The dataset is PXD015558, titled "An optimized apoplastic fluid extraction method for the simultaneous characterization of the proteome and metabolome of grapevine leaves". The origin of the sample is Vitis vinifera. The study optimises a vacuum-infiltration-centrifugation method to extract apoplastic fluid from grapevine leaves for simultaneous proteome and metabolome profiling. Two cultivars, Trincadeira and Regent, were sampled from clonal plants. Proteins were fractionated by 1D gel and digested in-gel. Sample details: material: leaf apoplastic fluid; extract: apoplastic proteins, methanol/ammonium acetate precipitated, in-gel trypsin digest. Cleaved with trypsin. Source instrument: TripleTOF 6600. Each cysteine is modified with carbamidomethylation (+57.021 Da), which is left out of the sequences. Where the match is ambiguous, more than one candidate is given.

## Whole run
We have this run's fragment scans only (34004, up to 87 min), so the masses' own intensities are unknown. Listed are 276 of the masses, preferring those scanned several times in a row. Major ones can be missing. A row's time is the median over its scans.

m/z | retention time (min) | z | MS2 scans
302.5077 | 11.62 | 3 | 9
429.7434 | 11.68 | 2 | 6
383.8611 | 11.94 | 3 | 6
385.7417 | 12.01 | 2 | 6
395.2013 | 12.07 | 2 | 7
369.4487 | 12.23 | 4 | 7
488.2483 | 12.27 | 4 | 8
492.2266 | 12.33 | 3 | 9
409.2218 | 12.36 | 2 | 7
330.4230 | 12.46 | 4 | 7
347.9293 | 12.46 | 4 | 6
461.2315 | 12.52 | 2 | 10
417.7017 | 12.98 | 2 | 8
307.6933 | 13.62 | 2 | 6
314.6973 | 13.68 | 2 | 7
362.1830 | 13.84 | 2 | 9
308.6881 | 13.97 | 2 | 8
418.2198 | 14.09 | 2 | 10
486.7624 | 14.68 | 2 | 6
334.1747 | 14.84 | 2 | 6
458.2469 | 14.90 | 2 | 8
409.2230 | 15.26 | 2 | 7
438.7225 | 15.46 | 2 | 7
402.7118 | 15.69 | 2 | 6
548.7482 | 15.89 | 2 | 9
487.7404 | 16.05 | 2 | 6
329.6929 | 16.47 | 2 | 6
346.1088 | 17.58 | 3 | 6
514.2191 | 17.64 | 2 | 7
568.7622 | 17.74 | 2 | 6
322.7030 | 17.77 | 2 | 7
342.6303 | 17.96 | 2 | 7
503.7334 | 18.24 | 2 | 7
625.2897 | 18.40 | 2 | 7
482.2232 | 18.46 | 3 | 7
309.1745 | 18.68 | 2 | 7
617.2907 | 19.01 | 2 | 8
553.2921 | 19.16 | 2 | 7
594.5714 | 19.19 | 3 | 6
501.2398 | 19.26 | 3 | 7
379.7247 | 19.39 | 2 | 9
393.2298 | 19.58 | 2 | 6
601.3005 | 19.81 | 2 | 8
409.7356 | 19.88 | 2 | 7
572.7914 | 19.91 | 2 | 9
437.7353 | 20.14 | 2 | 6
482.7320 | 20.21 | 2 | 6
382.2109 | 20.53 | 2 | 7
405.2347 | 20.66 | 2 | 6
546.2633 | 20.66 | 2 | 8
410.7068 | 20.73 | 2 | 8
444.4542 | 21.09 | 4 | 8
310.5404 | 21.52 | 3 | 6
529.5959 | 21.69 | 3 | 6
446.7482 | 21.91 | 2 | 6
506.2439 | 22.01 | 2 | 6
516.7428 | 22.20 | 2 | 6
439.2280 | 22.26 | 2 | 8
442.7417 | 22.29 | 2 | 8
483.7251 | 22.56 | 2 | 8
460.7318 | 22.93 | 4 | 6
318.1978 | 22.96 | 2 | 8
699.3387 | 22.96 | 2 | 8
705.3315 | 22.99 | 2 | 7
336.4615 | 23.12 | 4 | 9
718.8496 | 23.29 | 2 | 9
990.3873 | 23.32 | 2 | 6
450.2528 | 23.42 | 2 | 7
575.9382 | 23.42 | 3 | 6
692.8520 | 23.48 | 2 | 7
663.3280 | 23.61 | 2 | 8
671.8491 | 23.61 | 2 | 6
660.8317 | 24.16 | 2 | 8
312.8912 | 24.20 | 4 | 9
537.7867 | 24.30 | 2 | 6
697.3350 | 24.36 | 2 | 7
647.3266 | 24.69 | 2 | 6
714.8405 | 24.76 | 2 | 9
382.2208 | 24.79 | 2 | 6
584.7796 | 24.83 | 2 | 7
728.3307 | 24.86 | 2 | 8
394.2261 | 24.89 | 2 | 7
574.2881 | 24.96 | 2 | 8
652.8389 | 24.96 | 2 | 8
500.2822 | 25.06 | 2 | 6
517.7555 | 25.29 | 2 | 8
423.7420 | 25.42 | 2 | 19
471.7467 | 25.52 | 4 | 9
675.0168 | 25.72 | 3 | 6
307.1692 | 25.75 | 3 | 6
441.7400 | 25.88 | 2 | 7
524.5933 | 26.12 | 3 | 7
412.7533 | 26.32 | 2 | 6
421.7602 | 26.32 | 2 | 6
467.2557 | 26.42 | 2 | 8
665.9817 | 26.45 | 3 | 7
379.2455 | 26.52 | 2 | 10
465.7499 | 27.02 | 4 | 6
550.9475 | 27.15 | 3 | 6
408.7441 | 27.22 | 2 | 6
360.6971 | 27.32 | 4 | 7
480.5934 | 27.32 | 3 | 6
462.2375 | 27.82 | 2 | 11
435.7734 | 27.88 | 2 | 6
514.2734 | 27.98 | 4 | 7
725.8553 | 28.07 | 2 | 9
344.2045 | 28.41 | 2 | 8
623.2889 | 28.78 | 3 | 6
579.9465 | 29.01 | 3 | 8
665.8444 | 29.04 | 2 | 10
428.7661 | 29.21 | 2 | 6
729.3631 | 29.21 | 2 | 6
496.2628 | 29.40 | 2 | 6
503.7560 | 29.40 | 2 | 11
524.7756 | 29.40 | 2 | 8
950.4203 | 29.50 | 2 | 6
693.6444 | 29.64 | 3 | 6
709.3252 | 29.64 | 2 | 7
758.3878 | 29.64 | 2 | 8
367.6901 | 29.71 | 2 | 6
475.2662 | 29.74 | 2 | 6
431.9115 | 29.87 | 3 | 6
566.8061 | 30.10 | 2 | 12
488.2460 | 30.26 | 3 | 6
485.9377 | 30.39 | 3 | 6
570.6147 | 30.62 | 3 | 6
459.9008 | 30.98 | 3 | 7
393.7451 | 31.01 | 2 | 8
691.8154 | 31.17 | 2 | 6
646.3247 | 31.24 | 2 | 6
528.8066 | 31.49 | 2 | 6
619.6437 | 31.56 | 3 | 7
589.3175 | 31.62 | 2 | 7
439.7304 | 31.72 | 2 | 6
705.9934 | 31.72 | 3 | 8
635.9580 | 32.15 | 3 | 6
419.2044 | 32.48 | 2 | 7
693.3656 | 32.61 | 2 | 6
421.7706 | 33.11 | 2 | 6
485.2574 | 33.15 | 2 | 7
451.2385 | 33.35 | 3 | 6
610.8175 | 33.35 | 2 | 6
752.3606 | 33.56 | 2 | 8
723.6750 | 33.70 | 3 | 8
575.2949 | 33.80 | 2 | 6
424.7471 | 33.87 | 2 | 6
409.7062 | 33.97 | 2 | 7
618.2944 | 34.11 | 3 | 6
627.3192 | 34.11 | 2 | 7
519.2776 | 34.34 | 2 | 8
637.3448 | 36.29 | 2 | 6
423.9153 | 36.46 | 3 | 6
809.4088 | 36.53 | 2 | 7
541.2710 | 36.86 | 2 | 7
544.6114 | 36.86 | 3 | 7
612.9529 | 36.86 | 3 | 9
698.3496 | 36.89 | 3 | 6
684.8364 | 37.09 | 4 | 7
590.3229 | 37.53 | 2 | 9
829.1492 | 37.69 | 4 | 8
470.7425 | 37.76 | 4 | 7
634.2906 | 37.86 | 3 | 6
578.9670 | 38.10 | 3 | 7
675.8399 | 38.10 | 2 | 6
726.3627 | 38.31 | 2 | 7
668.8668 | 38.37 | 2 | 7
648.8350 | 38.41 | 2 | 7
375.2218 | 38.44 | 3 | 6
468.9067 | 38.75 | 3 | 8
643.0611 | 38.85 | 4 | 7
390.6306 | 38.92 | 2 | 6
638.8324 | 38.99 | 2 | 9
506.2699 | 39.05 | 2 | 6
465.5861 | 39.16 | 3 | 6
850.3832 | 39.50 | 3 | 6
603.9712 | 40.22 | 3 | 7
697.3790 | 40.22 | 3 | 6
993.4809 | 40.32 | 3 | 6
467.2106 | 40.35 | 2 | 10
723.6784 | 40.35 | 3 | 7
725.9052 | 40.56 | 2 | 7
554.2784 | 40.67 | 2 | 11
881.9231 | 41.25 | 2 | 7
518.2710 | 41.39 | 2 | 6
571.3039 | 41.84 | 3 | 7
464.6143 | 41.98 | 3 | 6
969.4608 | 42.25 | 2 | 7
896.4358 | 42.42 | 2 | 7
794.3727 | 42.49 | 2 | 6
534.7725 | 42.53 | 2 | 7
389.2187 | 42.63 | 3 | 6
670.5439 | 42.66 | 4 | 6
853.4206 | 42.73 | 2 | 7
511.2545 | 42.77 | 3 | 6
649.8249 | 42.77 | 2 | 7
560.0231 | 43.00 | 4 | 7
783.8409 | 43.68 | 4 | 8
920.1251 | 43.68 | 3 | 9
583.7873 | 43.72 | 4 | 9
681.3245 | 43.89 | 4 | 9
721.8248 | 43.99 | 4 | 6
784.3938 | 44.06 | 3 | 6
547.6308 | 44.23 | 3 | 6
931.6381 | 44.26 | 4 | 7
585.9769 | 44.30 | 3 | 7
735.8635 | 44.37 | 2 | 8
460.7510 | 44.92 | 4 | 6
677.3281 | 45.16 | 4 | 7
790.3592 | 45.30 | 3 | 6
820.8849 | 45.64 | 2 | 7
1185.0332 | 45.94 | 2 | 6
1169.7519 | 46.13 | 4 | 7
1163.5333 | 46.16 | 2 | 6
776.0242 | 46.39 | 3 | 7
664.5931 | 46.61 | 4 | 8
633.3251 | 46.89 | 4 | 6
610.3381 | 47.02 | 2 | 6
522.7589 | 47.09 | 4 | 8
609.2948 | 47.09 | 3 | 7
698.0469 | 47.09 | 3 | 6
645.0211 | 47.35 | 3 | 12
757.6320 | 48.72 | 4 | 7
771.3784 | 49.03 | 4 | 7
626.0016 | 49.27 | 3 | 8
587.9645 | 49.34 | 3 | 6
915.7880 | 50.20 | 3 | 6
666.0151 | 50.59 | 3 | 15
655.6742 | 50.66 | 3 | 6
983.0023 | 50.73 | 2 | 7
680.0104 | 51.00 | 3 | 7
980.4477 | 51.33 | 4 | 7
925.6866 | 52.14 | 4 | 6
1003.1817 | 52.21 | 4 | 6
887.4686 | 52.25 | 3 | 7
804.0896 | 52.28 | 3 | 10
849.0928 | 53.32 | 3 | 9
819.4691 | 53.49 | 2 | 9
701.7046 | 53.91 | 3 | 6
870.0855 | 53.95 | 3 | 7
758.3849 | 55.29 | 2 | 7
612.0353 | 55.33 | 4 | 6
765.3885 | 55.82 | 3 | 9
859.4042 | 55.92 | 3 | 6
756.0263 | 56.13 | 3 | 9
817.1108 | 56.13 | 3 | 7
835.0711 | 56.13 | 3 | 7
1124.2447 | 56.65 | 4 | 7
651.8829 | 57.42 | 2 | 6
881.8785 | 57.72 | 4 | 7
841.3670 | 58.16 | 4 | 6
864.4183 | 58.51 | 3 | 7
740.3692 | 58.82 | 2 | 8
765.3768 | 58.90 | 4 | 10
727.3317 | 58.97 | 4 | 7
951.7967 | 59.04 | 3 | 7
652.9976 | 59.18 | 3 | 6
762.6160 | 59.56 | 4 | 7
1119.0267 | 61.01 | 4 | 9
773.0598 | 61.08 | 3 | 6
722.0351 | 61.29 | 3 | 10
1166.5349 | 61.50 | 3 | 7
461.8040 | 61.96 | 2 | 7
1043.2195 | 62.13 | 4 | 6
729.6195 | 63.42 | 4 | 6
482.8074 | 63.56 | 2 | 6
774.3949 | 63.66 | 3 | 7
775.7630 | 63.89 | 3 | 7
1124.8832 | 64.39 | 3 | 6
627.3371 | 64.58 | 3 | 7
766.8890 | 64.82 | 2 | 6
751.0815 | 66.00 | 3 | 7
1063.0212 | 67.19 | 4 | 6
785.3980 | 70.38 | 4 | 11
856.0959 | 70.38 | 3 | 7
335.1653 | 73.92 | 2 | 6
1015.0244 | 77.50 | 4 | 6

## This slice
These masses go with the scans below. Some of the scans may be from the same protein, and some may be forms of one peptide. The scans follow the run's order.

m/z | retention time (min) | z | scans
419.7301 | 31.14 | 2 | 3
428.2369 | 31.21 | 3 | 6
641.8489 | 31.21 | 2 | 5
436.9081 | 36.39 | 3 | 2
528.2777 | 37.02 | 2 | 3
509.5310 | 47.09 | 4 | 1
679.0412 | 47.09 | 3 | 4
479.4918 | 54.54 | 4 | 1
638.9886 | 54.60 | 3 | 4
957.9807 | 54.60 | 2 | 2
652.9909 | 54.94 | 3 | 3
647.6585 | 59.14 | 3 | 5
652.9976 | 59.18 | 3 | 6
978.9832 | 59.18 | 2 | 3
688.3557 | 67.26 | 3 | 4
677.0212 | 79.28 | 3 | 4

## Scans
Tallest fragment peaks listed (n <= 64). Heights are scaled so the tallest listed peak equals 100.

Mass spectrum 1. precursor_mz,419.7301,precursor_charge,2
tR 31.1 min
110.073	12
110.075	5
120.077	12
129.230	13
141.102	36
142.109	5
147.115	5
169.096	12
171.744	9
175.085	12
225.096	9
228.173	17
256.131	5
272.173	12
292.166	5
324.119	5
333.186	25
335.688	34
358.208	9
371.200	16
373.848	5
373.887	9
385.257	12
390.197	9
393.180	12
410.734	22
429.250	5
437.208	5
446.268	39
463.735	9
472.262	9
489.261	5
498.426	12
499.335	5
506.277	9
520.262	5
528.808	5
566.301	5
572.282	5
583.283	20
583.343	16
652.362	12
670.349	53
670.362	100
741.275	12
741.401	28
Annotated peaks: 670.362 is y6, 446.268 is y4, 141.102 is a2, 335.688 is y6^2, 741.401 is y7, 333.186 is y3, 410.734 is precursor-H2O^2, 371.200 is y7^2, 583.343 is y5, 110.073 is imm(H), 169.096 is b2, 393.180 is b4, 652.362 is y6-H2O, 225.096 is int SH, 506.277 is b5, 142.109 is a2 isotope, 256.131 is b3, 292.166 is y5^2, 429.250 is y4-NH3, 566.301 is y5-NH3
Leading candidate: PASHLSAR (near certain, 98%)
From: Cucumisin (VIT_13s0019g02490, F6HNS9)

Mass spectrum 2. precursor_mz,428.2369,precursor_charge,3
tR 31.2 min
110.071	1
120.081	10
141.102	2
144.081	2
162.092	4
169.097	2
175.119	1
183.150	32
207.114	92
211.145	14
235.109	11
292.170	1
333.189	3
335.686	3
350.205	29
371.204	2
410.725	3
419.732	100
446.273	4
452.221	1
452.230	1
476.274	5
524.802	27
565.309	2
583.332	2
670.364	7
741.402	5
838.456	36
Compared with scan 1, the neutral mass is about 444.24 Da heavier. Shared peaks include scan 1's y3, y4, y5, y5^2, y6, y6^2, y7 and y7^2.
Annotated peaks: 419.732 is y8^2, 207.114 is a2, 838.456 is y8, 183.150 is int PL-CO, 350.205 is y10^3, 524.802 is y10^2, 211.145 is int PL, 235.109 is b2, 120.081 is imm(F), 670.364 is y6, 476.274 is y9^2, 741.402 is y7, 446.273 is y4, 410.725 is y8-H2O^2, 333.189 is y3, 335.686 is y6^2, 583.332 is y5, 169.097 is int PA, 371.204 is y7^2, 141.102 is int PA-CO, 175.119 is y1, 292.170 is y5^2, 110.071 is imm(H)
Leading candidate: SFPLPASHLSAR (near certain, 99%)
From: Cucumisin (VIT_13s0019g02490, F6HNS9)

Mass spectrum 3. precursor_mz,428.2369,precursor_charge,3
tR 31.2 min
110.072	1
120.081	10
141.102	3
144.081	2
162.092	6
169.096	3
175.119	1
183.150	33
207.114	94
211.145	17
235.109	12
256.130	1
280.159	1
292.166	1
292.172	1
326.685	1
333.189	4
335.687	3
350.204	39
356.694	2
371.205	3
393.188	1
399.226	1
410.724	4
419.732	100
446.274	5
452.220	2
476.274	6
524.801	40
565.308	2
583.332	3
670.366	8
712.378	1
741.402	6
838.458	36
The same precursor as scan 2 and at about the same time. Recurring here: that scan's y6^2, y7, y7^2, y8, y8^2, y9^2, y10^2 and y10^3.
Annotated peaks: 419.732 is y8^2, 207.114 is a2, 524.801 is y10^2, 350.204 is y10^3, 838.458 is y8, 183.150 is int PL-CO, 211.145 is int PL, 235.109 is b2, 120.081 is imm(F), 670.366 is y6, 476.274 is y9^2, 741.402 is y7, 446.274 is y4, 333.189 is y3, 410.724 is y8-H2O^2, 169.096 is int PA, 583.332 is y5, 335.687 is y6^2, 141.102 is int PA-CO, 371.205 is y7^2, 256.130 is int PAS, 292.172 is y5^2, 399.226 is y11^3, 393.188 is int PASH, 175.119 is y1, 110.072 is imm(H), 326.685 is y6-H2O^2
Leading candidate: SFPLPASHLSAR (near certain, 99%)
From: Cucumisin (VIT_13s0019g02490, F6HNS9)

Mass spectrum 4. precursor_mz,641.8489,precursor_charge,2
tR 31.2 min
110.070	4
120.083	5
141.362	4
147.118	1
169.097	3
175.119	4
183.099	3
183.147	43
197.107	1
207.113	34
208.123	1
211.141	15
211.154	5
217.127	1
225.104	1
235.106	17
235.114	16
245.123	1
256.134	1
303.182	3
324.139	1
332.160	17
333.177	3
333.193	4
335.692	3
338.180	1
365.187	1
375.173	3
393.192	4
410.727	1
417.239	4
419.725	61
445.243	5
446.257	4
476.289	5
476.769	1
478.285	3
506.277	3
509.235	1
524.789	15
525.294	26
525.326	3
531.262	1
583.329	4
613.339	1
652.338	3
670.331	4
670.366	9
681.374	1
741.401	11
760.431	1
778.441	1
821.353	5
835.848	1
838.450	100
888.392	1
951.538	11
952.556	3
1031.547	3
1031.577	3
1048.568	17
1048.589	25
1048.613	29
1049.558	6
The same neutral mass as scan 2, in a different charge state and at about the same time. Recurring here: that scan's y3, y5, y6, y6^2, y7, y8, y8^2 and y10^2.
Annotated peaks: 838.450 is y8, 419.725 is y8^2, 183.147 is int PL-CO, 207.113 is a2, 1048.589 is y10, 235.106 is b2, 332.160 is b3, 524.789 is y10^2, 211.141 is int PL, 951.538 is y9, 741.401 is y7, 670.366 is y6, 120.083 is imm(F), 445.243 is b4, 110.070 is imm(H), 175.119 is y1, 333.193 is y3, 393.192 is int PASH, 583.329 is y5, 169.097 is int PA, 335.692 is y6^2, 506.277 is int PASHL, 652.338 is y6-H2O, 952.556 is y9 isotope, 1031.577 is y10-NH3, 338.180 is int SHL, 410.727 is y8-H2O^2, 613.339 is b6
Leading candidate: SFPLPASHLSAR (near certain, 99%)
From: Cucumisin (VIT_13s0019g02490, F6HNS9)

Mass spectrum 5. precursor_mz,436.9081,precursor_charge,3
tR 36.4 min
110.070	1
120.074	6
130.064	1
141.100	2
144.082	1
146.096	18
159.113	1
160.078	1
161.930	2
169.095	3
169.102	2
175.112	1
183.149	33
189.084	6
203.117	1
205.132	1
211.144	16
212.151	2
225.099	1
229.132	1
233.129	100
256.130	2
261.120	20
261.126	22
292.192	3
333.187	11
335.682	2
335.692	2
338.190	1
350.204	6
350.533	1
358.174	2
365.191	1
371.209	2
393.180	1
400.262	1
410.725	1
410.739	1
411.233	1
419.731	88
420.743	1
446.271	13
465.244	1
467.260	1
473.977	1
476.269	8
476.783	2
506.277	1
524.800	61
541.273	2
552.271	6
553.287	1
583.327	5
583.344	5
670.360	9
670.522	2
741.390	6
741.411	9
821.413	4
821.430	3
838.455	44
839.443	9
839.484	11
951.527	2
Relative to scan 2, the neutral mass is about 26.01 Da heavier. Shared peaks include that scan's y6^2, y7, y7^2, y8, y8^2, y9^2, y10^2 and y10^3. Shifted by that mass: that scan's b2 to 261.126.
Annotated peaks: 233.129 is a2, 419.731 is y8^2, 524.800 is y10^2, 838.455 is y8, 183.149 is int PL-CO, 261.126 is b2, 211.144 is int PL, 446.271 is y4, 333.187 is y3, 670.360 is y6, 476.269 is y9^2, 350.204 is y10^3, 741.390 is y7, 583.327 is y5, 821.430 is y8-NH3, 169.095 is int PA, 141.100 is int PA-CO, 335.682 is y6^2, 358.174 is b3, 371.209 is y7^2, 951.527 is y9, 212.151 is int PL isotope, 256.130 is int PAS, 110.070 is imm(H), 225.099 is int SH, 229.132 is y2-NH3, 350.533 is y10^3 isotope, 393.180 is int PASH, 410.725 is y8-H2O^2, 411.233 is y8-H2O^2 isotope, 467.260 is y9-H2O^2, 506.277 is int PASHL
Leading candidate: [+26.0157]-SFPLPASHLSAR (likely, 75%); else another sequence or form (long shot, 25%)
From: Cucumisin (VIT_13s0019g02490, F6HNS9), if the peptide is right

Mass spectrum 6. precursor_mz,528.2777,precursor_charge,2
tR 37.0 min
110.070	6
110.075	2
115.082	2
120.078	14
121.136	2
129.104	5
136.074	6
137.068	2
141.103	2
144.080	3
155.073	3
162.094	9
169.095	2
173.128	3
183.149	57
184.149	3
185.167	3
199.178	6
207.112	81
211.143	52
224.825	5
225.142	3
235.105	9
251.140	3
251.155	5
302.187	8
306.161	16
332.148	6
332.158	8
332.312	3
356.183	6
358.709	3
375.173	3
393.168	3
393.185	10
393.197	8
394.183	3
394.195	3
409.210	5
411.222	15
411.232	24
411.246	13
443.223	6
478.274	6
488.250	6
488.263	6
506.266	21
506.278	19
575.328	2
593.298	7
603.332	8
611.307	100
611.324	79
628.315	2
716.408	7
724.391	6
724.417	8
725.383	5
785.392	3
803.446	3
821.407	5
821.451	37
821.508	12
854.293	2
Compared with scan 4, the neutral mass is about 227.14 Da lighter. The peaks in common include that scan's b2 and b3. Moved by the same mass, divided by the ion's charge: that scan's y5 to 356.183 (y3 here), y6 to 443.223 (y4 here), y8 to 611.307 (y6 here), y8^2 to 306.161 (y6^2 here), y9 to 724.391 (y7 here).
Annotated peaks: 611.307 is y6, 207.112 is a2, 183.149 is int PL-CO, 211.143 is int PL, 821.451 is y8, 411.232 is y8^2, 506.266 is int PASHL, 306.161 is y6^2, 120.078 is imm(F), 393.185 is int PASH, 235.105 is b2, 332.158 is b3, 593.298 is y6-H2O, 110.070 is imm(H), 356.183 is y3, 443.223 is y4, 724.391 is y7, 409.210 is int ASHL, 725.383 is y7 isotope, 184.149 is int PL-CO isotope, 394.183 is int PASH isotope, 394.195 is int PASH isotope, 803.446 is y8-H2O, 141.103 is int PA-CO, 169.095 is int PA
Leading candidate: SFPLPASHLS (near certain, 99%)
From: Cucumisin (VIT_13s0019g02490, F6HNS9)

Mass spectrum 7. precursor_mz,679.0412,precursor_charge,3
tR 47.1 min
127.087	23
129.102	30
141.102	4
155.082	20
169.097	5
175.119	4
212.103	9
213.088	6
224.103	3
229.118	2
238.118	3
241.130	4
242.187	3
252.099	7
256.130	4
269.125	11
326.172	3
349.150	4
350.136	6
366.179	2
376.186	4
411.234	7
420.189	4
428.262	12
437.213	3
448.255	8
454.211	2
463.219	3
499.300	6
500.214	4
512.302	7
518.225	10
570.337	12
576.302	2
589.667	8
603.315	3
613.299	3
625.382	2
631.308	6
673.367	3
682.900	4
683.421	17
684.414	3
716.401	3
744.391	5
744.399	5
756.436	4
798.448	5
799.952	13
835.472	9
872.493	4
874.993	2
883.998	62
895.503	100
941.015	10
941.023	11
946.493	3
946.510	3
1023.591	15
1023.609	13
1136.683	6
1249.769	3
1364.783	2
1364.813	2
Annotated peaks: 895.503 is y9, 883.998 is y17^2, 127.087 is a2, 155.082 is b2, 683.421 is y7, 1023.591 is y10, 799.952 is y15^2, 428.262 is y4, 570.337 is y6, 269.125 is b3, 518.225 is int PASFD, 941.015 is y18^2, 212.103 is int PN, 835.472 is y16^2, 589.667 is y17^3, 448.255 is y9^2, 411.234 is y4-NH3, 252.099 is b3-NH3, 512.302 is y10^2, 350.136 is int SFD, 499.300 is y5, 1136.683 is y11, 631.308 is int PASFDL, 213.088 is int PD, 798.448 is y8, 169.097 is int PA, 175.119 is y1, 756.436 is y14^2, 241.130 is a3, 349.150 is b4-NH3, 256.130 is int PAS, 376.186 is int FDL, 682.900 is y13^2, 420.189 is b5-NH3, 141.102 is int PA-CO, 463.219 is int SFDL, 242.187 is int LK, 326.172 is int PDI, 437.213 is b5, 673.367 is precursor-NH3^3, 684.414 is y7 isotope, 1249.769 is y12, 238.118 is int PAS-H2O, 625.382 is y12^2, 1364.783 is y13, 229.118 is int DL, 366.179 is b4, 874.993 is y17-H2O^2
Leading candidate: GPNPASFDLLKPDIAAPGVR (near certain, 99%)
From: Cucumisin (VIT_13s0019g02490, F6HNS9)

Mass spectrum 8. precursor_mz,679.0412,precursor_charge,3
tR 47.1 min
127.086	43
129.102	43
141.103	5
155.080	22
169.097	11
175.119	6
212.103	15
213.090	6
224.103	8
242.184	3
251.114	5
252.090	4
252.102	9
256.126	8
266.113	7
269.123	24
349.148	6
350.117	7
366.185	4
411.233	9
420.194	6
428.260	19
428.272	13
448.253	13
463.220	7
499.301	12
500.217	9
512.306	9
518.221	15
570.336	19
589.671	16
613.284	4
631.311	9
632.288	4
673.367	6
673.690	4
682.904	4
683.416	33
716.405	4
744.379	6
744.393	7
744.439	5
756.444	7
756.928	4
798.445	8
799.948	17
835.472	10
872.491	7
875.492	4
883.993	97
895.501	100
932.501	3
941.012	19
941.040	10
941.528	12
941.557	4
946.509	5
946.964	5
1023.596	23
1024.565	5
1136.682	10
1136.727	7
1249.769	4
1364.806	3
Same precursor as scan 7 and at about the same time. Shared peaks include scan 7's y13, y13^2, y14^2, y15^2, y16^2, y17^2, y17^3 and y18^2.
Annotated peaks: 895.501 is y9, 883.993 is y17^2, 127.086 is a2, 683.416 is y7, 269.123 is b3, 1023.596 is y10, 155.080 is b2, 570.336 is y6, 428.260 is y4, 941.012 is y18^2, 799.948 is y15^2, 589.671 is y17^3, 212.103 is int PN, 518.221 is int PASFD, 448.253 is y9^2, 499.301 is y5, 941.528 is y18^2 isotope, 169.097 is int PA, 835.472 is y16^2, 1136.682 is y11, 252.102 is b3-NH3, 512.306 is y10^2, 411.233 is y4-NH3, 631.311 is int PASFDL, 798.445 is y8, 256.126 is int PAS, 756.444 is y14^2, 463.220 is int SFDL, 175.119 is y1, 420.194 is b5-NH3, 213.090 is int PD, 349.148 is b4-NH3, 673.367 is precursor-NH3^3, 141.103 is int PA-CO, 251.114 is b3-H2O, 1249.769 is y12, 682.904 is y13^2, 673.690 is precursor-NH3^3 isotope, 875.492 is y17-NH3^2, 366.185 is b4, 932.501 is y18-NH3^2, 1364.806 is y13, 242.184 is int LK
Leading candidate: GPNPASFDLLKPDIAAPGVR (near certain, 99%)
From: Cucumisin (VIT_13s0019g02490, F6HNS9)

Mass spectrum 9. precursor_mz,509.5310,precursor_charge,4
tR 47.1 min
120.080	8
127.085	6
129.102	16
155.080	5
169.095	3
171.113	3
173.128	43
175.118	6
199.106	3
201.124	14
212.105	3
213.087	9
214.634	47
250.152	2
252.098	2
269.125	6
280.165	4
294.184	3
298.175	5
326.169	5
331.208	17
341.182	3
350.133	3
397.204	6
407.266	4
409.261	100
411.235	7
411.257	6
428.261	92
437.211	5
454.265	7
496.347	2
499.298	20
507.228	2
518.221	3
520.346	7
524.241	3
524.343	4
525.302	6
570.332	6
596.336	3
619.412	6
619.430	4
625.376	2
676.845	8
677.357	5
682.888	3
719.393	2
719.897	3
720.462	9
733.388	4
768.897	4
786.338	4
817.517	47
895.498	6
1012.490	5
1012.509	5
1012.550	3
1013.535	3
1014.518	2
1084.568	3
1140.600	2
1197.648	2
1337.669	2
Same neutral mass as scan 7, at another charge and at about the same time. The peaks in common include that scan's b5, y1, y4, y5, y6, y9, y12^2 and y13^2.
Annotated peaks: 428.261 is y4, 214.634 is y4^2, 499.298 is y5, 331.208 is y3, 213.087 is int PD, 120.080 is imm(F), 676.845 is b13^2, 411.235 is y4-NH3, 454.265 is int LKPD, 269.125 is b3, 397.204 is int PDIA, 570.332 is y6, 895.498 is y9, 175.118 is y1, 127.085 is a2, 326.169 is int PDI, 677.357 is b13^2 isotope, 155.080 is b2, 437.211 is b5, 1012.509 is b10, 786.338 is b8, 768.897 is b15^2, 733.388 is b14^2, 212.105 is int PN, 682.888 is y13^2, 524.241 is b6, 350.133 is int SFD, 341.182 is int KPD, 518.221 is int PASFD, 169.095 is int PA, 250.152 is y5^2, 625.376 is y12^2, 1140.600 is b11, 252.098 is b3-NH3
Leading candidate: GPNPASFDLLKPDIAAPGVR (near certain, 99%)
From: Cucumisin (VIT_13s0019g02490, F6HNS9)

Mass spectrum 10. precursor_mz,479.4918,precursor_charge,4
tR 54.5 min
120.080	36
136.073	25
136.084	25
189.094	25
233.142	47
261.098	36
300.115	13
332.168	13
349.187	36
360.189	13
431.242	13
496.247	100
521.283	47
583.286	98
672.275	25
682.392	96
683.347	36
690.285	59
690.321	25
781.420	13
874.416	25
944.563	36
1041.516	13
Annotated peaks: 496.247 is y4, 583.286 is y5, 690.285 is b7, 521.283 is y9^2, 120.080 is imm(F), 349.187 is y3, 136.073 is imm(Y), 189.094 is b2, 672.275 is b7-H2O, 874.416 is b9, 300.115 is b3-H2O, 332.168 is y3-NH3, 360.189 is int PYV, 781.420 is y7, 1041.516 is y9
Leading candidate: STEVSDALAPYVVSFSSR (very likely, 90%)
From: Cucumisin (VIT_13s0019g02490, F6HNS9)

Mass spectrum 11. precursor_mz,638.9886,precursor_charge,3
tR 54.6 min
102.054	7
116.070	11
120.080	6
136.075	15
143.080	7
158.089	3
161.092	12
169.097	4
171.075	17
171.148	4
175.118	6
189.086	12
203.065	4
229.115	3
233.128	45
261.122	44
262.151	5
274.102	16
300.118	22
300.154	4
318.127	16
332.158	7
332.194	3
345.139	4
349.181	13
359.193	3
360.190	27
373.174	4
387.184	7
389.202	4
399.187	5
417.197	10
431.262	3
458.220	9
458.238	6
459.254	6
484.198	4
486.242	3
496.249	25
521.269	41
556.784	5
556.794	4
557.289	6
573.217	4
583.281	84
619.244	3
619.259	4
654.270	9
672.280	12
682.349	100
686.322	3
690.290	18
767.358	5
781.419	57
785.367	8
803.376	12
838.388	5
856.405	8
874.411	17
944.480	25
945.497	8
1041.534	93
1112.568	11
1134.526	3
Same neutral mass as scan 10, at another charge and at about the same time. Shared peaks include that scan's b7, b9, y3, y4, y5, y7 and y9.
Annotated peaks: 682.349 is y6, 1041.534 is y9, 583.281 is y5, 781.419 is y7, 233.128 is int PY-CO, 261.122 is int PY, 521.269 is y9^2, 360.190 is int PYV, 496.249 is y4, 944.480 is y8, 300.118 is b3-H2O, 690.290 is b7, 171.075 is b2-H2O, 874.411 is b9, 318.127 is b3, 274.102 is int SDA, 136.075 is imm(Y), 349.181 is y3, 189.086 is b2, 803.376 is b8, 161.092 is a2, 672.280 is b7-H2O, 1112.568 is y10, 417.197 is b4, 785.367 is b8-H2O, 856.405 is b9-H2O, 945.497 is y8 isotope, 332.158 is y3-NH3, 387.184 is int SDAL, 102.054 is imm(E), 175.118 is y1, 459.254 is int PYVV, 120.080 is imm(F), 557.289 is y10^2 isotope, 262.151 is y2, 399.187 is b4-H2O, 556.794 is y10^2, 619.259 is b6, 300.154 is int DAL, 169.097 is int AP, 373.174 is int VSDA, 389.202 is a4, 203.065 is int SD, 158.089 is y1-NH3, 1134.526 is b11, 229.115 is int EV
Leading candidate: STEVSDALAPYVVSFSSR (near certain, 99%)
From: Cucumisin (VIT_13s0019g02490, F6HNS9)

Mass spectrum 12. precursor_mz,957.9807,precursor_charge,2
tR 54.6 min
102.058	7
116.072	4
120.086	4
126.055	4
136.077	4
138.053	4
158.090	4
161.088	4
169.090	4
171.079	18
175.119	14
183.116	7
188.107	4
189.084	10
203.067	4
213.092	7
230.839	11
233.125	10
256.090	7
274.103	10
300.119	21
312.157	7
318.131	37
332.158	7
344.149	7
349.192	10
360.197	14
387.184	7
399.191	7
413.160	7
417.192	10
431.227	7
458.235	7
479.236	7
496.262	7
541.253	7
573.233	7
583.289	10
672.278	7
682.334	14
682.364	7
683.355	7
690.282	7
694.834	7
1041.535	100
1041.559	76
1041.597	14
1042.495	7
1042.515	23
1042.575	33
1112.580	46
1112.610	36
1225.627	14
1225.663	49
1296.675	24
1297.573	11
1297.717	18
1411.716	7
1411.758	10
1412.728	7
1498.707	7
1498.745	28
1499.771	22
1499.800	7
The same neutral mass as scan 11, in a different charge state and at about the same time. The peaks in common include that scan's b3, b4, b7, y1, y5, y6, y9 and y10.
Annotated peaks: 1041.535 is y9, 1225.663 is y11, 1112.580 is y10, 318.131 is b3, 1498.745 is y14, 1296.675 is y12, 1499.771 is y14 isotope, 300.119 is b3-H2O, 171.079 is b2-H2O, 175.119 is y1, 360.197 is int PYV, 189.084 is b2, 274.103 is int SDA, 349.192 is y3, 417.192 is b4, 583.289 is y5, 102.058 is imm(E), 256.090 is int SDA-H2O, 332.158 is y3-NH3, 387.184 is int SDAL, 399.191 is b4-H2O, 431.227 is int APYV, 479.236 is y4-NH3, 496.262 is y4, 672.278 is b7-H2O, 682.364 is y6, 690.282 is b7, 1411.716 is y13, 1412.728 is y13 isotope, 136.077 is imm(Y), 158.090 is y1-NH3, 161.088 is a2, 203.067 is int SD
Leading candidate: STEVSDALAPYVVSFSSR (near certain, 99%)
From: Cucumisin (VIT_13s0019g02490, F6HNS9)

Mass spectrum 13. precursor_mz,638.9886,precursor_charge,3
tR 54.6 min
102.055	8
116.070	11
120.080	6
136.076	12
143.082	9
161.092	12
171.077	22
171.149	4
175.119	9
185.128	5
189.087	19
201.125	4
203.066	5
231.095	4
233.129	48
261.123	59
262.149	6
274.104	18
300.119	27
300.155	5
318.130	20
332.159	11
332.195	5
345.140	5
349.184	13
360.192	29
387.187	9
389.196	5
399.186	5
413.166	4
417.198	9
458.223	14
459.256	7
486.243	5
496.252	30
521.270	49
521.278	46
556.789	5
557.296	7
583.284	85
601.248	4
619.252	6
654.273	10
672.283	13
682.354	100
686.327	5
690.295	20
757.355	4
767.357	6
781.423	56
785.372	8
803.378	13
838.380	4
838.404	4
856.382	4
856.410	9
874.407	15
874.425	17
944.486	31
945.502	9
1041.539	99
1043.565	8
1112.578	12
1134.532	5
The same precursor as scan 11 and at about the same time. Shared peaks include that scan's y5, y6, y7, y8, y9, y9^2, y10 and y10^2.
Annotated peaks: 682.354 is y6, 1041.539 is y9, 583.284 is y5, 261.123 is int PY, 781.423 is y7, 521.270 is y9^2, 233.129 is int PY-CO, 944.486 is y8, 496.252 is y4, 360.192 is int PYV, 300.119 is b3-H2O, 171.077 is b2-H2O, 318.130 is b3, 690.295 is b7, 189.087 is b2, 274.104 is int SDA, 874.407 is b9, 803.378 is b8, 349.184 is y3, 672.283 is b7-H2O, 136.076 is imm(Y), 1112.578 is y10, 161.092 is a2, 332.159 is y3-NH3, 856.410 is b9-H2O, 945.502 is y8 isotope, 387.187 is int SDAL, 175.119 is y1, 417.198 is b4, 785.372 is b8-H2O, 102.055 is imm(E), 459.256 is int PYVV, 557.296 is y10^2 isotope, 262.149 is y2, 619.252 is b6, 120.080 is imm(F), 556.789 is y10^2, 1134.532 is b11, 203.066 is int SD, 185.128 is int AL, 399.186 is b4-H2O, 300.155 is int DAL, 231.095 is int TE, 601.248 is b6-H2O
Leading candidate: STEVSDALAPYVVSFSSR (near certain, 99%)
From: Cucumisin (VIT_13s0019g02490, F6HNS9)

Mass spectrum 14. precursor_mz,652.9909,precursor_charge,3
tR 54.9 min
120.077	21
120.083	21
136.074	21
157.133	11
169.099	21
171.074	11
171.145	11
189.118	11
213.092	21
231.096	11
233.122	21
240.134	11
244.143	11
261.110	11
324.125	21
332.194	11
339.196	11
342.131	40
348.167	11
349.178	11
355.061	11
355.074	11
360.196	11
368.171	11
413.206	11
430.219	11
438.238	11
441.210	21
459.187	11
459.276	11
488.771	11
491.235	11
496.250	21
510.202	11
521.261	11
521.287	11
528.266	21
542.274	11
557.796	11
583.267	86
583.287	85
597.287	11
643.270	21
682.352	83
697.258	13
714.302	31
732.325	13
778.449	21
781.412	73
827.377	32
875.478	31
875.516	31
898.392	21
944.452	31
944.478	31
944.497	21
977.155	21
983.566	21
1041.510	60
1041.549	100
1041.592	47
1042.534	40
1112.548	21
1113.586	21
Compared with scan 12, this peptide measures about 42.00 Da heavier. Recurring here: scan 12's y4, y5, y6 and y9.
Annotated peaks: 1041.549 is y9, 583.287 is y5, 682.352 is y6, 781.412 is y7, 342.131 is b3-H2O, 827.377 is b8-H2O, 714.302 is b7-H2O, 944.478 is y8, 120.083 is imm(F), 136.074 is imm(Y), 169.099 is int AP, 213.092 is b2-H2O, 441.210 is b4-H2O, 496.250 is y4, 643.270 is b6-H2O, 898.392 is b9-H2O, 1112.548 is y10, 732.325 is b7, 231.096 is b2, 244.143 is y2-H2O, 349.178 is y3, 360.196 is int PYV, 521.261 is y9^2
Leading candidate: [+42.0106]-STEVSDALAPYVVSFSSR (very likely, 85%); else another sequence or form (long shot, 15%)
From: Cucumisin (VIT_13s0019g02490, F6HNS9)

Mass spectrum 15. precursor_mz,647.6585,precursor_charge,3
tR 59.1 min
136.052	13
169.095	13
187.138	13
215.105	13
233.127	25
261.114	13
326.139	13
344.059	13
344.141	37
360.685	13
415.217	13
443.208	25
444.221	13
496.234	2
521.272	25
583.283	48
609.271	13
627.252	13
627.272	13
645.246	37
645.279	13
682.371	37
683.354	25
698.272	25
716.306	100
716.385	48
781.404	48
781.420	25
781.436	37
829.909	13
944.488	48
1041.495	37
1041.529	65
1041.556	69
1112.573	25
Against scan 12, this peptide measures about 26.01 Da heavier. The peaks in common include that scan's y5, y6, y9 and y10. Shifted by that mass: scan 12's b3 to 344.141, b4 to 443.208, b7 to 716.306.
Annotated peaks: 716.306 is b7, 1041.529 is y9, 583.283 is y5, 944.488 is y8, 344.141 is b3, 682.371 is y6, 443.208 is b4, 521.272 is y9^2, 698.272 is b7-H2O, 781.420 is y7, 1112.573 is y10, 169.095 is int AP, 215.105 is b2, 326.139 is b3-H2O, 415.217 is a4, 627.272 is b6-H2O, 645.279 is b6, 496.234 is y4
Leading candidate: [+26.0157]-STEVSDALAPYVVSFSSR (very likely, 85%); else another sequence or form (long shot, 15%)
From: Cucumisin (VIT_13s0019g02490, F6HNS9)

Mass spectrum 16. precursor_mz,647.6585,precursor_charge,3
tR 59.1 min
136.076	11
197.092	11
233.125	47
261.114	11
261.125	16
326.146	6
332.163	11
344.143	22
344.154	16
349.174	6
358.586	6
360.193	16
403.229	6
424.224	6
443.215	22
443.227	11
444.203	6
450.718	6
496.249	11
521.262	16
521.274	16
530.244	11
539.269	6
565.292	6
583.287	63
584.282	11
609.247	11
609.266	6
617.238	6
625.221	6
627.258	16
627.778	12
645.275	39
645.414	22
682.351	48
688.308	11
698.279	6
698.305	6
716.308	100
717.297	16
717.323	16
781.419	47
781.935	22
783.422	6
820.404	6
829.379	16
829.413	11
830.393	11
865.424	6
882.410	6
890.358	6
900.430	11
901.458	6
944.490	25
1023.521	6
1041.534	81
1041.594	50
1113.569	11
The same precursor as scan 15 and at about the same time. The peaks in common include scan 15's b4, b6, b7, y5, y7, y8, y9 and y9^2.
Annotated peaks: 716.308 is b7, 1041.534 is y9, 583.287 is y5, 682.351 is y6, 233.125 is int PY-CO, 781.419 is y7, 645.275 is b6, 944.490 is y8, 344.143 is b3, 443.215 is b4, 261.125 is int PY, 360.193 is int PYV, 521.274 is y9^2, 627.258 is b6-H2O, 717.323 is b7 isotope, 829.379 is b8, 136.076 is imm(Y), 197.092 is b2-H2O, 332.163 is y3-NH3, 496.249 is y4, 530.244 is b5, 584.282 is y5 isotope, 688.308 is a7, 830.393 is b8 isotope, 900.430 is b9, 349.174 is y3, 698.305 is b7-H2O, 882.410 is b9-H2O, 1023.521 is y9-H2O
Leading candidate: [+26.0157]-STEVSDALAPYVVSFSSR (very likely, 90%)
From: Cucumisin (VIT_13s0019g02490, F6HNS9)

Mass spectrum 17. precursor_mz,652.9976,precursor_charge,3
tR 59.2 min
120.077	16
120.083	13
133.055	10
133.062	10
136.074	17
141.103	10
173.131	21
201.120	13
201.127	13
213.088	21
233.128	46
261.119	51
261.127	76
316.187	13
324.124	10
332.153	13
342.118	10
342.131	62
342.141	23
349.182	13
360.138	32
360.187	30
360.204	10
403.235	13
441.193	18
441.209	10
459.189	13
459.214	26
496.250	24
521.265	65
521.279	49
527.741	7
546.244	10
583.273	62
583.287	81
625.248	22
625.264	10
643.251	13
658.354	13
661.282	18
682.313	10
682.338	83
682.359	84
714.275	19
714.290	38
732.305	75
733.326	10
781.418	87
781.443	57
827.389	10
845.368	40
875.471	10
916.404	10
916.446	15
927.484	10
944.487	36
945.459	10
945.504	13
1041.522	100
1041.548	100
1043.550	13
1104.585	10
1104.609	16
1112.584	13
Same precursor as scan 14, but 4 min later. Recurring here: scan 14's y3, y4, y5, y6, y7, y8, y9 and y9^2.
Annotated peaks: 1041.548 is y9, 781.418 is y7, 682.359 is y6, 583.287 is y5, 261.127 is int PY, 732.305 is b7, 521.265 is y9^2, 342.131 is b3-H2O, 233.128 is int PY-CO, 845.368 is b8, 714.290 is b7-H2O, 944.487 is y8, 360.138 is b3, 459.214 is b4, 496.250 is y4, 213.088 is b2-H2O, 441.193 is b4-H2O, 661.282 is b6, 136.074 is imm(Y), 916.446 is b9, 120.083 is imm(F), 332.153 is a3, 349.182 is y3, 643.251 is b6-H2O, 945.504 is y8 isotope, 1112.584 is y10, 546.244 is b5, 827.389 is b8-H2O, 927.484 is y8-NH3
Leading candidate: [+42.0106]-STEVSDALAPYVVSFSSR (likely, 80%); else another sequence or form (long shot, 20%)
From: Cucumisin (VIT_13s0019g02490, F6HNS9), if the peptide is right

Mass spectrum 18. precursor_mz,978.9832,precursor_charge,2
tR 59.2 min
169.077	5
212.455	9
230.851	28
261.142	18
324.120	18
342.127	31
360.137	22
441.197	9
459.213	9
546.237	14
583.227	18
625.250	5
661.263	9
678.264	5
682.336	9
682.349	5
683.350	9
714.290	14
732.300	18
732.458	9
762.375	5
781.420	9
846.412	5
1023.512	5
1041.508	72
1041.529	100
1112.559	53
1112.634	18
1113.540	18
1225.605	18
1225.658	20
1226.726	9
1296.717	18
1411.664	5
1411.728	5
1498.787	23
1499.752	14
Same neutral mass as scan 14, at another charge, but 4 min later. Shared peaks include scan 14's y6, y7, y9 and y10.
Annotated peaks: 1041.529 is y9, 1112.559 is y10, 342.127 is b3-H2O, 1498.787 is y14, 360.137 is b3, 1225.658 is y11, 732.300 is b7, 1296.717 is y12, 546.237 is b5, 714.290 is b7-H2O, 441.197 is b4-H2O, 459.213 is b4, 661.263 is b6, 781.420 is y7, 682.349 is y6, 1023.512 is y9-H2O, 1411.728 is y13
Leading candidate: [+42.0106]-STEVSDALAPYVVSFSSR (very likely, 85%); else another sequence or form (long shot, 15%)
From: Cucumisin (VIT_13s0019g02490, F6HNS9)

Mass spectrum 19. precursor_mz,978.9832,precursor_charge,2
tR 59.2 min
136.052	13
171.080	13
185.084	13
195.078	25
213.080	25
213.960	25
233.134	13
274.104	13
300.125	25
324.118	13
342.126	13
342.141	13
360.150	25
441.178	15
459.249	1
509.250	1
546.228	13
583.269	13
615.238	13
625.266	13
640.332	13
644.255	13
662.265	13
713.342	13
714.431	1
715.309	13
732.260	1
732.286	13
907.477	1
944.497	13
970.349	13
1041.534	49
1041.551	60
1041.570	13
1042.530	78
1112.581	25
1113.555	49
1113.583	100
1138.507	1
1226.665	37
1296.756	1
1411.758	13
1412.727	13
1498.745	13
Annotated peaks: 1041.534 is y9, 213.080 is b2-H2O, 360.150 is b3, 1112.581 is y10, 274.104 is int SDA, 342.126 is b3-H2O, 546.228 is b5, 583.269 is y5, 640.332 is y12-NH3^2, 732.286 is b7, 944.497 is y8, 1411.758 is y13, 1498.745 is y14
Leading candidate: [+42.0106]-STEVSDALAPYVVSFSSR (toss-up, 40%); else another sequence or form (toss-up, 60%)
From: Cucumisin (VIT_13s0019g02490, F6HNS9), if the peptide is right

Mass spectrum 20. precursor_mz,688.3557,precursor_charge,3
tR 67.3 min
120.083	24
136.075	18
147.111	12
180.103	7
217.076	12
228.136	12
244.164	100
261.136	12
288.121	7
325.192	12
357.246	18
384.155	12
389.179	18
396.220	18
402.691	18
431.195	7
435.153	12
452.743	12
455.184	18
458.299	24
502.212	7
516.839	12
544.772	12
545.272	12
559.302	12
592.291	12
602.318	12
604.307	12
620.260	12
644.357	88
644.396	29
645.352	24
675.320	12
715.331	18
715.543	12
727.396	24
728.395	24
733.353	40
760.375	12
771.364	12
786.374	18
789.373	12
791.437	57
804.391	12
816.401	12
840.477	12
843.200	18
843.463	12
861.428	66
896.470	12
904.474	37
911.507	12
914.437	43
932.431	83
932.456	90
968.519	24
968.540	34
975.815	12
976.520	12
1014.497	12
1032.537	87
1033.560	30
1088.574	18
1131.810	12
Annotated peaks: 244.164 is y2, 932.456 is b11, 644.357 is y6, 1032.537 is y10, 861.428 is b10, 914.437 is b11-H2O, 733.353 is b8, 904.474 is y8, 968.540 is y10-CH4SO, 120.083 is imm(F), 458.299 is y4, 645.352 is y6 isotope, 727.396 is y7-CH4SO, 357.246 is y3, 389.179 is int GALM[+15.9949], 455.184 is b6-H2O, 715.331 is b8-H2O, 786.374 is b9-H2O, 1088.574 is b13, 147.111 is y1, 217.076 is b2, 228.136 is int GAV, 384.155 is b5-H2O, 435.153 is int M[+15.9949]ADT, 452.743 is y8^2, 620.260 is b7, 804.391 is b9, 840.477 is y8-CH4SO, 911.507 is y9-CH4SO, 1014.497 is b12-NH3, 288.121 is int ADT
Leading candidate: TN[+0.9840]GAGAFLAGAVGALM[+15.9949]ADTLPK (very likely, 95%)
From: Cucumisin (VIT_13s0019g02490, F6HNS9)

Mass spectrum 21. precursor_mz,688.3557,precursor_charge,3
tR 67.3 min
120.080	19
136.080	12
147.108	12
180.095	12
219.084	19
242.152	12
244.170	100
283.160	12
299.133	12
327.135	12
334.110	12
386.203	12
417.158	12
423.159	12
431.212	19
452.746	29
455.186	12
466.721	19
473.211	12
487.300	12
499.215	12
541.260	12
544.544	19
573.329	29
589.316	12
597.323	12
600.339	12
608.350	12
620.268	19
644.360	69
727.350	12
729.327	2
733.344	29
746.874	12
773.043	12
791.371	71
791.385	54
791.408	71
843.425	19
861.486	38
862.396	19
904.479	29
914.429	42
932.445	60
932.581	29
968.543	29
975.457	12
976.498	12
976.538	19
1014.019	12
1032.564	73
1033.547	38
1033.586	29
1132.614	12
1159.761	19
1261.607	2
The same precursor as scan 20 and at about the same time. The peaks in common include that scan's b7, b8, b11, y1, y2, y6, y8 and y8^2.
Annotated peaks: 244.170 is y2, 1032.564 is y10, 791.408 is y7, 644.360 is y6, 932.445 is b11, 914.429 is b11-H2O, 452.746 is y8^2, 573.329 is y5, 733.344 is b8, 904.479 is y8, 968.543 is y10-CH4SO, 120.080 is imm(F), 219.084 is int M[+15.9949]A, 620.268 is b7, 843.425 is b10-H2O, 147.108 is y1, 242.152 is int LAG, 327.135 is b4-H2O, 334.110 is int M[+15.9949]AD, 455.186 is b6-H2O, 473.211 is b6, 597.323 is y19^3
Leading candidate: TN[+0.9840]GAGAFLAGAVGALM[+15.9949]ADTLPK (very likely, 95%)
From: Cucumisin (VIT_13s0019g02490, F6HNS9)

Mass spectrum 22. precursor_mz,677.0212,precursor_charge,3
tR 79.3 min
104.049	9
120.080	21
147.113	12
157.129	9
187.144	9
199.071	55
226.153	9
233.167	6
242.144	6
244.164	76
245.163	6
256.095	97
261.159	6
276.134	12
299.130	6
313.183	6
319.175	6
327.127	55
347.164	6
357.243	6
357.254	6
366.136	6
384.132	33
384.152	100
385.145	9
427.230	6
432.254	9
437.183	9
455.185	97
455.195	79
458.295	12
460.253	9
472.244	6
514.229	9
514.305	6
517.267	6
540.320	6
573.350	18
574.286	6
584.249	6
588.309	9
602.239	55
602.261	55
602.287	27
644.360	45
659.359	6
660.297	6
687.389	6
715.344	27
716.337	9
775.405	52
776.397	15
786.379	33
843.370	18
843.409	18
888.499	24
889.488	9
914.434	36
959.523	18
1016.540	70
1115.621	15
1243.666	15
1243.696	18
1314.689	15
Compared with scan 20, this peptide measures about 34.00 Da lighter. The peaks in common include scan 20's y1, y2, y3, y4 and y6.
Annotated peaks: 384.152 is b5, 256.095 is b3, 455.185 is b6, 244.164 is y2, 1016.540 is y10, 199.071 is b2, 327.127 is b4, 602.261 is b7, 775.405 is y7, 644.360 is y6, 914.434 is b11, 786.379 is b9, 715.344 is b8, 888.499 is y8, 120.080 is imm(F), 843.409 is b10, 959.523 is y9, 776.397 is y7 isotope, 1115.621 is y11, 1243.666 is y13, 1314.689 is y14, 147.113 is y1, 276.134 is int GAF, 458.295 is y4, 226.153 is y2-H2O, 437.183 is b6-H2O, 716.337 is b8 isotope, 889.488 is y8 isotope, 233.167 is int FL-CO, 245.163 is y2 isotope, 261.159 is int FL, 299.130 is a4, 313.183 is int LAGA, 357.254 is y3, 366.136 is b5-H2O, 584.249 is b7-H2O
Leading candidate: TN[-17.0265]GAGAFLAGAVGALMADTLPK (likely, 75%); else another sequence or form (long shot, 25%)
From: Cucumisin (VIT_13s0019g02490, F6HNS9), if the peptide is right

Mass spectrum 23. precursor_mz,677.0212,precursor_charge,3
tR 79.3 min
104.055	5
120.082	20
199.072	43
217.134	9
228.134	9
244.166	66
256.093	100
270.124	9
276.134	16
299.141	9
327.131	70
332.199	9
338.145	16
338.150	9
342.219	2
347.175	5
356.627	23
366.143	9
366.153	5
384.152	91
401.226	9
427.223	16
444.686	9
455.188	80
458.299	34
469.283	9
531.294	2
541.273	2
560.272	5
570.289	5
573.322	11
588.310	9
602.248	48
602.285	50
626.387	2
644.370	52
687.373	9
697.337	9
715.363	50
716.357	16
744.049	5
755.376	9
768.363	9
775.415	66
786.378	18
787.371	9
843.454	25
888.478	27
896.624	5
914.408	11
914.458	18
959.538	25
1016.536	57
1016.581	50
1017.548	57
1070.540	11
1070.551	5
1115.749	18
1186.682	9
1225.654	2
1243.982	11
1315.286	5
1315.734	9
Compared with scan 20, the neutral mass is about 34.00 Da lighter. Shared peaks include scan 20's y2, y4 and y6.
Annotated peaks: 256.093 is b3, 384.152 is b5, 455.188 is b6, 327.131 is b4, 244.166 is y2, 775.415 is y7, 1016.536 is y10, 1017.548 is y10 isotope, 644.370 is y6, 715.363 is b8, 602.248 is b7, 199.072 is b2, 458.299 is y4, 888.478 is y8, 843.454 is y18-NH3^2, 959.538 is y9, 120.082 is imm(F), 786.378 is b9, 914.458 is b11, 276.134 is int GAF, 427.223 is int DTLP, 716.357 is b8 isotope, 573.322 is y5, 1070.540 is b13, 228.134 is int GAV, 299.141 is a4, 332.199 is int AFL, 366.143 is b5-H2O, 697.337 is b8-H2O, 768.363 is b9-H2O, 787.371 is b9 isotope, 1186.682 is y12, 104.055 is imm(M), 347.175 is int AGAF, 1225.654 is y13-H2O
Leading candidate: TN[-17.0265]GAGAFLAGAVGALMADTLPK (likely, 75%); else another sequence or form (long shot, 25%)
From: Cucumisin (VIT_13s0019g02490, F6HNS9), if the peptide is right

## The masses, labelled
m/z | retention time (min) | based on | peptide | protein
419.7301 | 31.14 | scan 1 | PASHLSAR | Cucumisin (F6HNS9)
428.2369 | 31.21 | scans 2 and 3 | SFPLPASHLSAR | Cucumisin (F6HNS9)
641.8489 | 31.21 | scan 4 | SFPLPASHLSAR | Cucumisin (F6HNS9)
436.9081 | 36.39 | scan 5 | [+26.0157]-SFPLPASHLSAR (uncertain) | Cucumisin (F6HNS9), if the peptide is right
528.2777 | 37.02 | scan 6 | SFPLPASHLS | Cucumisin (F6HNS9)
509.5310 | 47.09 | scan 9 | GPNPASFDLLKPDIAAPGVR | Cucumisin (F6HNS9)
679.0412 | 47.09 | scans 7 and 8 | GPNPASFDLLKPDIAAPGVR | Cucumisin (F6HNS9)
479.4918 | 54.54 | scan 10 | STEVSDALAPYVVSFSSR | Cucumisin (F6HNS9)
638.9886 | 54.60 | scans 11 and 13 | STEVSDALAPYVVSFSSR | Cucumisin (F6HNS9)
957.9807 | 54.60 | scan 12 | STEVSDALAPYVVSFSSR | Cucumisin (F6HNS9)
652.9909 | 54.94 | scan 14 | [+42.0106]-STEVSDALAPYVVSFSSR | Cucumisin (F6HNS9)
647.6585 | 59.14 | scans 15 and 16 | [+26.0157]-STEVSDALAPYVVSFSSR | Cucumisin (F6HNS9)
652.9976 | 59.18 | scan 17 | [+42.0106]-STEVSDALAPYVVSFSSR (uncertain) | Cucumisin (F6HNS9), if the peptide is right
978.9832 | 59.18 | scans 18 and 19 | [+42.0106]-STEVSDALAPYVVSFSSR | Cucumisin (F6HNS9)
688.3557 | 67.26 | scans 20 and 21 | TN[+0.9840]GAGAFLAGAVGALM[+15.9949]ADTLPK | Cucumisin (F6HNS9)
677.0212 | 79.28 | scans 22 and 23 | TN[-17.0265]GAGAFLAGAVGALMADTLPK (uncertain) | Cucumisin (F6HNS9), if the peptide is right

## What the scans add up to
- Scans 1, 2, 3, 4, 6, 7, 8, 9, 10, 11, 12, 13, 14, 15, 16, 18, 20 and 21: 6 peptides of Cucumisin (VIT_13s0019g02490, F6HNS9). These scans cover residues 406-427, 432-443 and 465-502 of its 1485 residues. Scans 5, 17, 19, 22 and 23 may belong here too.